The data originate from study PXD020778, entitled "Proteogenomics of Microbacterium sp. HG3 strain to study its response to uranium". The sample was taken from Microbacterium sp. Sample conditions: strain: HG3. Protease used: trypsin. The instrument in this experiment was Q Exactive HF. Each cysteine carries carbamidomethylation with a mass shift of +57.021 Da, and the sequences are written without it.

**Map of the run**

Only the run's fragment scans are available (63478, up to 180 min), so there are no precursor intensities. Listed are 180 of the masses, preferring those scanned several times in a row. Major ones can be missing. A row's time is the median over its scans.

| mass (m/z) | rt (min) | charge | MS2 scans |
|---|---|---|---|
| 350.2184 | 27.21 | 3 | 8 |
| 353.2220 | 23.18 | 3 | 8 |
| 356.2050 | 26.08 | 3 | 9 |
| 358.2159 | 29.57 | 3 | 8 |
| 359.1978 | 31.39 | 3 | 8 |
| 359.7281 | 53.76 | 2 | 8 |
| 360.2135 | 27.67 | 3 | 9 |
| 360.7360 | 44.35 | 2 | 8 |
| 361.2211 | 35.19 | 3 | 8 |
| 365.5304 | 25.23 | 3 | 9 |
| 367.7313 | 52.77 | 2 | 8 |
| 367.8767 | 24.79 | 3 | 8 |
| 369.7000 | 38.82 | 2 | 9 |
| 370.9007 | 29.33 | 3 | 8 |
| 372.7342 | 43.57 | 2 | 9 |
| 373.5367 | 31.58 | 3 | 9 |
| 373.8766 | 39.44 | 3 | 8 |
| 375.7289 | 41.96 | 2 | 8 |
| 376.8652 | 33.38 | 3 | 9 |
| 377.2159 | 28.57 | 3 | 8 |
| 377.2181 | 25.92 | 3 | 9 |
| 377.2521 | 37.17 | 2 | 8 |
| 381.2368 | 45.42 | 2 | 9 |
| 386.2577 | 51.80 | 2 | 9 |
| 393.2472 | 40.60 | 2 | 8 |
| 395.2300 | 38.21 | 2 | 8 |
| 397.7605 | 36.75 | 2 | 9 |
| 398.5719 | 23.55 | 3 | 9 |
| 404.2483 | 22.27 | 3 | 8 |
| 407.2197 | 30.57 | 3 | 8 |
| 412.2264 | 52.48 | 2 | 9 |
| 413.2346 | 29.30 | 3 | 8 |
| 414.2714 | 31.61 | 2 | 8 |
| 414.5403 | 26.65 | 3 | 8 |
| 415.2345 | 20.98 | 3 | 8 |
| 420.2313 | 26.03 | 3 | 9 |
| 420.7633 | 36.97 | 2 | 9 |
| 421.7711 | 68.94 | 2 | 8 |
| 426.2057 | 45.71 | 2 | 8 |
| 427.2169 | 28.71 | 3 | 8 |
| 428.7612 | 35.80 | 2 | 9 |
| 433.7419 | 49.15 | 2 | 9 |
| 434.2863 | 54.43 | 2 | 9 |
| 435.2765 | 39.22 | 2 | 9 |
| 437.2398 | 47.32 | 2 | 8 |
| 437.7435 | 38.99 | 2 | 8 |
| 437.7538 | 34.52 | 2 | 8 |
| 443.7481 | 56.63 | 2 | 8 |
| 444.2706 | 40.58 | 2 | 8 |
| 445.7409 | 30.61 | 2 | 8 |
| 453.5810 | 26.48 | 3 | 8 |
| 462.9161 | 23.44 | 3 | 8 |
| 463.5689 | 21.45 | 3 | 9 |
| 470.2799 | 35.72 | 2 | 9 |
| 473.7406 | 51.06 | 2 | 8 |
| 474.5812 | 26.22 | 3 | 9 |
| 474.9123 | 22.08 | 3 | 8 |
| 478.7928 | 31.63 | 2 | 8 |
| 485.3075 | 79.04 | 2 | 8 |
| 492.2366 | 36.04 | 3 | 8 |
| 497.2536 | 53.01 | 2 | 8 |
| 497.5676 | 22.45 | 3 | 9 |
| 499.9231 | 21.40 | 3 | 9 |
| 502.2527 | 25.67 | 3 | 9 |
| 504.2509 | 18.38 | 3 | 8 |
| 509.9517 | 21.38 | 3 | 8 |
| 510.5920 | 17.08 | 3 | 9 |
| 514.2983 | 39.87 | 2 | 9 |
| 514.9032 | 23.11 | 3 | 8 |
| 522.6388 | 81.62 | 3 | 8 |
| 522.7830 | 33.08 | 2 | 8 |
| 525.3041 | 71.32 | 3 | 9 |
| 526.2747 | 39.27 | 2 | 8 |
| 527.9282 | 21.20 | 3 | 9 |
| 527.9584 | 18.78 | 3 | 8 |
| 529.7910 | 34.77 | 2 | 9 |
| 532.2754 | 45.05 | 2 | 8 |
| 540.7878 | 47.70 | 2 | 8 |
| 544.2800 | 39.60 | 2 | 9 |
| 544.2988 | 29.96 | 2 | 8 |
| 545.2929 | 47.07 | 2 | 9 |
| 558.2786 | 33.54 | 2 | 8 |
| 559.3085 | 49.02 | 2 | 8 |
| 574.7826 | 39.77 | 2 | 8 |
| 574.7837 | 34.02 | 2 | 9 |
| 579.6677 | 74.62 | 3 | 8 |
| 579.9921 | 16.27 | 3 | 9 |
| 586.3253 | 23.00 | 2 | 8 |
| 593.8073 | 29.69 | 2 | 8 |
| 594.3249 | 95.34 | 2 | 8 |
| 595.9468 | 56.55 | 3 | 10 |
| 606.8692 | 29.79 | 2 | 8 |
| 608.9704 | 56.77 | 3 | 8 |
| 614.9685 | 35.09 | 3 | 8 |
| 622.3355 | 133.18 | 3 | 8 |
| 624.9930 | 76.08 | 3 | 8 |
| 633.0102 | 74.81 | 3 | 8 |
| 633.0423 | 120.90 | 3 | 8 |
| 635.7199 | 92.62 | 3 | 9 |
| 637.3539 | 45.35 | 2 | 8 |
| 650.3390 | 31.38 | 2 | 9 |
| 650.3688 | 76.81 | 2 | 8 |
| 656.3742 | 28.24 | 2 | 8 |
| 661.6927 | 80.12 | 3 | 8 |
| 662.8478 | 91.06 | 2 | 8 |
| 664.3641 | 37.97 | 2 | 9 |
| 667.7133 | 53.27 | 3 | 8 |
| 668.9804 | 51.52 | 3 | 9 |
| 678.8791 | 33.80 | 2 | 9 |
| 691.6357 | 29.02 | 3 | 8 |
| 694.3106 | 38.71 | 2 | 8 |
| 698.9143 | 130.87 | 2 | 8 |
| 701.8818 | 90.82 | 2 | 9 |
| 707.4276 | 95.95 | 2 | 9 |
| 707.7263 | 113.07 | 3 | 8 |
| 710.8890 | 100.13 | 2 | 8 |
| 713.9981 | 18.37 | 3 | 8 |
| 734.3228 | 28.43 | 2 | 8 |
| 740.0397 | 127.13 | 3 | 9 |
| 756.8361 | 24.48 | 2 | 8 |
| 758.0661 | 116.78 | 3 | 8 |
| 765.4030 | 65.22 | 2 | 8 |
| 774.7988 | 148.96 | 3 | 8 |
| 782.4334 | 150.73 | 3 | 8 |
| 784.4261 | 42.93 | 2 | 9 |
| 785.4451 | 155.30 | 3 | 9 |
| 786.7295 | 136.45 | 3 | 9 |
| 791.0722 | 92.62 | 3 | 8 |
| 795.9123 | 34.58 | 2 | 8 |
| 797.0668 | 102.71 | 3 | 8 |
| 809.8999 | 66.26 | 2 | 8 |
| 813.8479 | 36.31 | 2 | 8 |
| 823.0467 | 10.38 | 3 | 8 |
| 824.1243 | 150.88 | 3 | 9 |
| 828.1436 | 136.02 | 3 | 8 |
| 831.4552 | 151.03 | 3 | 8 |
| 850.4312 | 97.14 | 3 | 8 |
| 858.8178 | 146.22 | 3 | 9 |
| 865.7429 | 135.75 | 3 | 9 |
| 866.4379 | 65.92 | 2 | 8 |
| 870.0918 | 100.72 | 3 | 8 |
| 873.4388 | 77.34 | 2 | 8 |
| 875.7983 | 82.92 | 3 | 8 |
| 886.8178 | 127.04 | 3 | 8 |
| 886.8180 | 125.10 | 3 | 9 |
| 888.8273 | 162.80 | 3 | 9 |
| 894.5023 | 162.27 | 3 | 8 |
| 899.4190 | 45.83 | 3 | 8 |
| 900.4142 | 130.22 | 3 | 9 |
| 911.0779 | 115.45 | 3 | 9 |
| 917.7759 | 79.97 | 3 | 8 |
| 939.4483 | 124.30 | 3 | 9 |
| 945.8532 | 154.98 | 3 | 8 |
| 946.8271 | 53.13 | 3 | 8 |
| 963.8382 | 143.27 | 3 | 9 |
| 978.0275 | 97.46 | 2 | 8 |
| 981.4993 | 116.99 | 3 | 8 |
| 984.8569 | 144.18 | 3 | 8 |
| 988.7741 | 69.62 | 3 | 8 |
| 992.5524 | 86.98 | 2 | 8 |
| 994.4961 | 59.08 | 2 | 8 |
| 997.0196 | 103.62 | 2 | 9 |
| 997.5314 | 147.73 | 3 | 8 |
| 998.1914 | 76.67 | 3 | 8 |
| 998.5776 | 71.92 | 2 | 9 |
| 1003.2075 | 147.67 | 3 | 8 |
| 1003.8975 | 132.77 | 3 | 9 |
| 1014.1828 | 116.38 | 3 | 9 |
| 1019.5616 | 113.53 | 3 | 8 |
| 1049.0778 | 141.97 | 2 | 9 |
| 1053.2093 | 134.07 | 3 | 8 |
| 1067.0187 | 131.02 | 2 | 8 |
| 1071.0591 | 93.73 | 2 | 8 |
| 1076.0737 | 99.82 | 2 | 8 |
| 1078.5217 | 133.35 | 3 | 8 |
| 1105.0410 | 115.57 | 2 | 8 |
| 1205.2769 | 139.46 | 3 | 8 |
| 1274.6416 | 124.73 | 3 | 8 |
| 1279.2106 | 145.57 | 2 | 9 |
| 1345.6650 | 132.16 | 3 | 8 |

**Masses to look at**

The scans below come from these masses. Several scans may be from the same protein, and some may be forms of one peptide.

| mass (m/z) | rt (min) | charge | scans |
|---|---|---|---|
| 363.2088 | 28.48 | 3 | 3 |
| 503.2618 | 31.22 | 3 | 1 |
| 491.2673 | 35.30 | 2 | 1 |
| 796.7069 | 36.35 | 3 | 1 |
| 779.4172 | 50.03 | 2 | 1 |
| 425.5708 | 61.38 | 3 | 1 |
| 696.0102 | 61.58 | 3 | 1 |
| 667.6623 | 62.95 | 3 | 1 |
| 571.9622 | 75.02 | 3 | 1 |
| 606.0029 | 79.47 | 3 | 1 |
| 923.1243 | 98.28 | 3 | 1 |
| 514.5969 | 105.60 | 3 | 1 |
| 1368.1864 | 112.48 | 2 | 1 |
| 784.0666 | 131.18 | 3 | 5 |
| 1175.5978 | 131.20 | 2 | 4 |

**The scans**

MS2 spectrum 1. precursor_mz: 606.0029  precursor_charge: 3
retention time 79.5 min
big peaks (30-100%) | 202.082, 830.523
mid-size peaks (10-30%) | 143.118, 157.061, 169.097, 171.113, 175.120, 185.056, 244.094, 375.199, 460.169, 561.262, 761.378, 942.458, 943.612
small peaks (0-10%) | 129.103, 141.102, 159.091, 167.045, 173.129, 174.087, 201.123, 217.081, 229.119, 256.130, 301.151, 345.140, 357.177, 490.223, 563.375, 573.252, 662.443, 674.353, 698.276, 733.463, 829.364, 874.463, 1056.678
Fragment annotation:
141.10  int. PA-CO
143.12  int. AV-CO
169.10  int. PA
171.11  int. AV
174.09  a2
175.12  y1
185.06  b2-NH3
202.08  b2
217.08  int. DT
244.09  int. DQ
301.15  b3
345.14  int. TDQ
357.18  int. DQI
460.17  int. DTDQ
563.38  y4
662.44  y5
733.46  y6
830.52  y7
943.61  y8
1056.68  y9
Proposed sequence: SNVDTDQIIPAVFLKR
Assignment confidence: secure, 99%
From: 3-isopropylmalate dehydratase small subunit (leuD, A0ACD4B1Q0, Microbacterium maritypicum)

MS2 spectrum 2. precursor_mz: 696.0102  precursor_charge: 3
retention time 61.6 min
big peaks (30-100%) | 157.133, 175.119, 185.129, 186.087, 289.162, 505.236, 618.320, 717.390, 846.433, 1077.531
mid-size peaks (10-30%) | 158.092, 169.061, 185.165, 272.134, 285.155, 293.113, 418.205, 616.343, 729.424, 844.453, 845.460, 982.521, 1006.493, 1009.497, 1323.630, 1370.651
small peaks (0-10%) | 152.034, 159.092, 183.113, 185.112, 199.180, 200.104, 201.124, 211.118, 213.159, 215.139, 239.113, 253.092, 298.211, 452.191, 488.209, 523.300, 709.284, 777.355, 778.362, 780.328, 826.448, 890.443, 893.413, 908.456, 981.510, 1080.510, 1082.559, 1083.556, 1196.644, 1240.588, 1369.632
Fragment annotation:
157.13  a2
158.09  y1-NH3
175.12  y1
183.11  int. IS-H2O
185.13  b2
185.17  int. VI-CO
200.10  int. QA
201.12  int. IS
213.16  int. VI
272.13  y2-NH3
289.16  y2
293.11  int. YE
298.21  b3
418.21  y3
452.19  int. AHNE
488.21  y4-NH3
505.24  y4
618.32  y5
717.39  y6
846.43  y7
1006.49  b9
1009.50  y8
1077.53  b10
1240.59  b11
1323.63  y11
1369.63  b12
Proposed sequence: ALIEQAHNEAYEVISENR
Assignment confidence: secure, 99%
Probable second peptide in the scan: DRGTSM[Oxidation]LLITHDLGLAAER, charge 3, m/z 695.70; its peaks: y6 616.34, y7 729.42, b7 777.36, y8 844.45, b8 890.44, y9 981.51, y10 1082.56

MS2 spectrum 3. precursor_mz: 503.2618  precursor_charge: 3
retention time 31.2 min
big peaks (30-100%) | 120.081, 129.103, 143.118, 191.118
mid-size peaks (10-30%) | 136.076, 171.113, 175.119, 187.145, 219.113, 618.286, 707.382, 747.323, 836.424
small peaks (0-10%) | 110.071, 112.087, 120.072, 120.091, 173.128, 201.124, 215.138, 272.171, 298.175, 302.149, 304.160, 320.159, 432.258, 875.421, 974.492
Fragment annotation:
112.09  immonium R-NH3
120.08  immonium F
173.13  int. TV-CO
175.12  y1
187.15  int. TL-CO
191.12  a2
201.12  int. TV
215.14  int. TL
219.11  b2
302.15  b3-H2O
304.16  y2
320.16  b3
618.29  y5
747.32  y6
875.42  y7
974.49  y8
Proposed sequence: AFTLTVKEGQEER
Assignment confidence: secure, 99%

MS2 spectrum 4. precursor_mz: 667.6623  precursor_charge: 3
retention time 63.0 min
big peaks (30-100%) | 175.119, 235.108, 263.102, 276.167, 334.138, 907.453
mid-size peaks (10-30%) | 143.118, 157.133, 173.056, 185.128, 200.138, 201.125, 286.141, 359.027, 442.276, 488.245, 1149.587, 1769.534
Fragment annotation:
175.12  y1
200.14  int. AK
235.11  a2
263.10  b2
276.17  y2
286.14  int. DAV
334.14  b3
488.25  y4
907.45  y8
1149.59  y10
Proposed sequence: FDAVFNSAEIGYAKPDTR
Assignment confidence: probable, 90%

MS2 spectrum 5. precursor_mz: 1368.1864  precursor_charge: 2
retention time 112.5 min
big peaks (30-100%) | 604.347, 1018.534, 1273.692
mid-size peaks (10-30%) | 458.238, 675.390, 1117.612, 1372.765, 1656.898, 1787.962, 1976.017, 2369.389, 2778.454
Fragment annotation:
604.35  y6
675.39  y7
1018.53  y11
1117.61  y12
1273.69  y14
1372.77  y15
1656.90  y18
1787.96  y19
1976.02  y21
Proposed sequence: MIDGLETGMMGLNVGVVSNAAAPFGGVK
Assignment confidence: probable, 90%
From: NAD-dependent succinate-semialdehyde dehydrogenase (NMQ05_14295, A0ACD4B3R4, Microbacterium maritypicum)

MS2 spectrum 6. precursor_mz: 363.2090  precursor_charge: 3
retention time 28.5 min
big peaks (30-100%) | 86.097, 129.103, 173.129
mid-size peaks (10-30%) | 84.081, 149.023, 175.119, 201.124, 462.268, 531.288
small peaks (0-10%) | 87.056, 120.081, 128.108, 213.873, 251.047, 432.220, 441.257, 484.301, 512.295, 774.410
Fragment annotation:
84.08  immonium K-NH3
86.10  immonium L/I
173.13  a2
175.12  y1
201.12  b2
432.22  y3
531.29  y4
774.41  y6
Proposed sequence: SILDKVQER
Assignment confidence: secure, 99%
From: Type III polyketide synthase (NMQ05_07035, A0ACD4B9F7, Microbacterium maritypicum)

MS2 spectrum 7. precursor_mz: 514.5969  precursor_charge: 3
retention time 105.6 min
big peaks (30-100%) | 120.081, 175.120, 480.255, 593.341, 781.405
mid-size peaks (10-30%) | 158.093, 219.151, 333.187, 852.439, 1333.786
Fragment annotation:
120.08  immonium F
158.09  y1-NH3
175.12  y1
219.15  a2
333.19  y3
480.26  y4
593.34  y5
781.41  y7
852.44  y8
Proposed sequence: VFDTNLAGMLFSAR
Assignment confidence: probable, 90%
From: SDR family oxidoreductase (NMQ05_15120, A0ACD4B4K0, Microbacterium maritypicum)

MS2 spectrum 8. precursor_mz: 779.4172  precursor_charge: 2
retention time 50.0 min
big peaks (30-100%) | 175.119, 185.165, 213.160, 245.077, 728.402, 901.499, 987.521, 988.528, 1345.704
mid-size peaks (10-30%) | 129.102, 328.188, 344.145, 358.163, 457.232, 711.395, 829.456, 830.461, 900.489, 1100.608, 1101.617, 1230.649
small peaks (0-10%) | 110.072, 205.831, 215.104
Fragment annotation:
175.12  y1
185.17  a2
213.16  b2
215.10  int. VD
245.08  int. DE
328.19  b3
344.15  int. VDE
358.16  int. DEL
457.23  b4
728.40  y6
829.46  y7
830.46  y7 iso1
900.49  y8
901.50  y8 iso1
987.52  y9
988.53  y9 iso1
1100.61  y10
1101.62  y10 iso1
Proposed sequence: IVDELSATPQNTLR as its M+1 isotope
Assignment confidence: probable, 90%

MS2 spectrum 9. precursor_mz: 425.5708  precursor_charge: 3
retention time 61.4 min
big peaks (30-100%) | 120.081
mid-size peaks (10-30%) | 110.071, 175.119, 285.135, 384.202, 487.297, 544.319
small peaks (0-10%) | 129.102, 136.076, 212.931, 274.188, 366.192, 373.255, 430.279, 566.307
Fragment annotation:
110.07  immonium H
120.08  immonium F
175.12  y1
274.19  y2
285.14  b2
366.19  b6^2
373.26  y3
384.20  b3
430.28  y4
487.30  y5
544.32  y6
566.31  b5-H2O
Proposed sequence: HFVISFGGGVVR
Assignment confidence: secure, 99%

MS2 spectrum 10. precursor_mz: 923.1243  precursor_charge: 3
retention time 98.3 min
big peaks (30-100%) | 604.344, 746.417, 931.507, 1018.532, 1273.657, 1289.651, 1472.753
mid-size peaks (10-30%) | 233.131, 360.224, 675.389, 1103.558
Fragment annotation:
360.22  y4
604.34  y6
675.39  y7
746.42  y8
931.51  y10
1018.53  y11
Proposed sequence: MIDGLETGM[Oxidation]M[Oxidation]GLNVGVVSNAAAPFGGVK
Assignment confidence: outside chance, 25%
Alternatives: M[Oxidation]IDGLETGMM[Oxidation]GLNVGVVSNAAAPFGGVK - outside chance, 15%; M[Oxidation]IDGLETGM[Oxidation]MGLNVGVVSNAAAPFGGVK - outside chance, 15%
From: NAD-dependent succinate-semialdehyde dehydrogenase (NMQ05_14295, A0ACD4B3R4, Microbacterium maritypicum), if the peptide is right

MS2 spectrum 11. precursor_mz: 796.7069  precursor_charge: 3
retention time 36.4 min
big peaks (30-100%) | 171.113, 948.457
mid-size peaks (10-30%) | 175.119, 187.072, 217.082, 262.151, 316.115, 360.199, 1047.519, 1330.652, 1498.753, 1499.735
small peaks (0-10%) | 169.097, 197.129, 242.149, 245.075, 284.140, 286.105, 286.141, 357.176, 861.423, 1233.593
Fragment annotation:
169.10  int. PA
171.11  b2
175.12  y1
187.07  int. AD
217.08  int. ES
242.15  b3
245.08  int. DE
284.14  int. PW
286.14  int. VAD
316.12  int. ADE
357.18  b4
360.20  y3
861.42  y8
948.46  y9
1047.52  y10
1233.59  y11
1330.65  y12
1498.75  y14
Proposed sequence: AVADESSETPAPWVSSNGKDGQR
Assignment confidence: secure, 99%

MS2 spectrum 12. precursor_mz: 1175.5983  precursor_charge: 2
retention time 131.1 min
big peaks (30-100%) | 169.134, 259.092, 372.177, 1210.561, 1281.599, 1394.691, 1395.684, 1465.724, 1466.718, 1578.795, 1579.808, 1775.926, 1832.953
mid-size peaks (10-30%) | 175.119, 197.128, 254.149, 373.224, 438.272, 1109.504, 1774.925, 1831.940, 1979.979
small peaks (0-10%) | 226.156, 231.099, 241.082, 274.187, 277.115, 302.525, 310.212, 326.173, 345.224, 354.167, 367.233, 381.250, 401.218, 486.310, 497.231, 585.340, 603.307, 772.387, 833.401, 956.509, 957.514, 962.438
Fragment annotation:
169.13  int. PV-CO
175.12  y1
197.13  int. PV
231.10  a2
241.08  b2-H2O
254.15  int. GPV
259.09  b2
274.19  y2
310.21  int. PVL
345.22  y3
354.17  b3-H2O
367.23  int. GPVL
372.18  b3
381.25  int. PVLA
401.22  int. FGPV
603.31  y5
772.39  b7
833.40  y7
956.51  b9
957.51  b9 iso1
962.44  y8
1109.50  y9
1210.56  y10
1281.60  y11
1394.69  y12
1395.68  y12 iso1
1465.72  y13
1466.72  y13 iso1
1578.80  y14
1579.81  y14 iso1
1774.93  y16
1831.94  y17
Proposed sequence: EEIFGPVLAIATFETEEEAVR
Assignment confidence: secure, 99%
From: NAD-dependent succinate-semialdehyde dehydrogenase (NMQ05_14295, A0ACD4B3R4, Microbacterium maritypicum)

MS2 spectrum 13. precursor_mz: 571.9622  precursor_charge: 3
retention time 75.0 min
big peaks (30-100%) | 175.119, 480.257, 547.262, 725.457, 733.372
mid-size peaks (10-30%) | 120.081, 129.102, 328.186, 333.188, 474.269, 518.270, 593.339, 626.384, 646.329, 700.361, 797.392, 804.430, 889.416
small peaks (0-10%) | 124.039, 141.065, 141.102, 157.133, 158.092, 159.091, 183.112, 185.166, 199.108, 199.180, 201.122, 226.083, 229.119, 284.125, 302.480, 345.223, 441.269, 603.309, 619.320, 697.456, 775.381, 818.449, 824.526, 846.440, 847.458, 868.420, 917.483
Relative to scan 7, the neutral mass is about 172.10 Da heavier. Recurring here: that scan's y1, y3, y4 and y5.
Fragment annotation:
120.08  b2-NH3^2
158.09  y1-NH3
175.12  y1
333.19  y3
480.26  y4
518.27  b4
593.34  y5
619.32  b5
733.37  b6
797.39  y7
804.43  y8-CH4SO
818.45  a7
846.44  b7
917.48  b8
Proposed sequence: RVFDTNLAGM[Oxidation]LFSAR
Assignment confidence: secure, 99%
From: SDR family oxidoreductase (NMQ05_15120, A0ACD4B4K0, Microbacterium maritypicum)
Probable second peptide in the scan: KGVDLLVVNEVGWER, charge 3, m/z 571.65; its peaks: y4 547.26, b6 626.38, y5 646.33, b7 725.46, b8 824.53, y7 889.42

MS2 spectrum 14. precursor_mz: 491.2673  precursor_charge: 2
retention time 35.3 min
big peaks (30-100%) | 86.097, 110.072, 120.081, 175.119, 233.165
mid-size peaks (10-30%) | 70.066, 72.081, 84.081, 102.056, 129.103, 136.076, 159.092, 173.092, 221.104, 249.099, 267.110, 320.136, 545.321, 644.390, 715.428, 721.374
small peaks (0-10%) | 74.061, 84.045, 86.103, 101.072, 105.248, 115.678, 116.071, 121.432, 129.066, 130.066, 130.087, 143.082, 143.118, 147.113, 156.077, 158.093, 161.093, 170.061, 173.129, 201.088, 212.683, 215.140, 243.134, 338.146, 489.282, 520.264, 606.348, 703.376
Fragment annotation:
72.08  immonium V
84.05  immonium E-H2O
86.10  immonium L/I
102.06  a1
110.07  immonium H
158.09  y1-NH3
159.09  immonium W
175.12  y1
249.10  b2-H2O
267.11  b2
320.14  b3-H2O
338.15  b3
545.32  y4
644.39  y5
715.43  y6
Proposed sequence: EHAVWALR
Assignment confidence: probable, 95%
From: 3-isopropylmalate dehydratase small subunit (leuD, A0ACD4B1Q0, Microbacterium maritypicum)

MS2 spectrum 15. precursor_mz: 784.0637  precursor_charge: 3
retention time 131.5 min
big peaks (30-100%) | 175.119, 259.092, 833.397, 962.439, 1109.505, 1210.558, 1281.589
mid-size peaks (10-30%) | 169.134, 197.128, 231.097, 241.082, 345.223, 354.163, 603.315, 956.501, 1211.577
Same neutral mass as scan 12, in a different charge state and at about the same time. Shared peaks include that scan's y1, y3, y5, y7, y8, y9, y10 and y11.
Fragment annotation:
169.13  int. PV-CO
175.12  y1
197.13  int. PV
231.10  a2
241.08  b2-H2O
259.09  b2
345.22  y3
354.16  b3-H2O
603.32  y5
833.40  y7
956.50  b9
962.44  y8
1109.51  y9
1210.56  y10
1281.59  y11
Proposed sequence: EEIFGPVLAIATFETEEEAVR
Assignment confidence: secure, 99%
From: NAD-dependent succinate-semialdehyde dehydrogenase (NMQ05_14295, A0ACD4B3R4, Microbacterium maritypicum)

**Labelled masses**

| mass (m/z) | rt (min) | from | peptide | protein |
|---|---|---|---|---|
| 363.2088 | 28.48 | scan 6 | SILDKVQER | Type III polyketide synthase (A0ACD4B9F7) |
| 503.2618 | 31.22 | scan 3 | AFTLTVKEGQEER | - |
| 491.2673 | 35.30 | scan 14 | EHAVWALR | leuD |
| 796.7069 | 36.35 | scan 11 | AVADESSETPAPWVSSNGKDGQR | - |
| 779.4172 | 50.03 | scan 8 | IVDELSATPQNTLR as its M+1 isotope | - |
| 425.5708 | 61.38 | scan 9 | HFVISFGGGVVR | - |
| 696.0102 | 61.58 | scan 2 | ALIEQAHNEAYEVISENR | - |
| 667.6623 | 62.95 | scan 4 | FDAVFNSAEIGYAKPDTR | - |
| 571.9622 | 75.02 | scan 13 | RVFDTNLAGM[Oxidation]LFSAR | SDR family oxidoreductase (A0ACD4B4K0) |
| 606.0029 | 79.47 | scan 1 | SNVDTDQIIPAVFLKR | leuD |
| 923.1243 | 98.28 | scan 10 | MIDGLETGM[Oxidation]M[Oxidation]GLNVGVVSNAAAPFGGVK (only a guess) | NAD-dependent succinate-semialdehyde dehydrogenase (A0ACD4B3R4), if the peptide is right |
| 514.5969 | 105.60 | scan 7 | VFDTNLAGMLFSAR | SDR family oxidoreductase (A0ACD4B4K0) |
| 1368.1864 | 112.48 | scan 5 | MIDGLETGMMGLNVGVVSNAAAPFGGVK | NAD-dependent succinate-semialdehyde dehydrogenase (A0ACD4B3R4) |
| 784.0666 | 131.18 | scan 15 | EEIFGPVLAIATFETEEEAVR | NAD-dependent succinate-semialdehyde dehydrogenase (A0ACD4B3R4) |
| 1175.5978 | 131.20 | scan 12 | EEIFGPVLAIATFETEEEAVR | NAD-dependent succinate-semialdehyde dehydrogenase (A0ACD4B3R4) |

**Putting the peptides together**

- Scans 1 and 14: 2 peptides of 3-isopropylmalate dehydratase small subunit (leuD, A0ACD4B1Q0, Microbacterium maritypicum). These scans cover residues 17-32 and 78-85 of its 198 residues.
- Scans 5, 12 and 15: 2 peptides of NAD-dependent succinate-semialdehyde dehydrogenase (NMQ05_14295, A0ACD4B3R4, Microbacterium maritypicum). These scans cover residues 390-410 and 434-461 of its 488 residues. Scan 10 may belong here too.
- Scans 7 and 13: 2 peptides of SDR family oxidoreductase (NMQ05_15120, A0ACD4B4K0, Microbacterium maritypicum). These scans cover residues 156-170 of its 294 residues.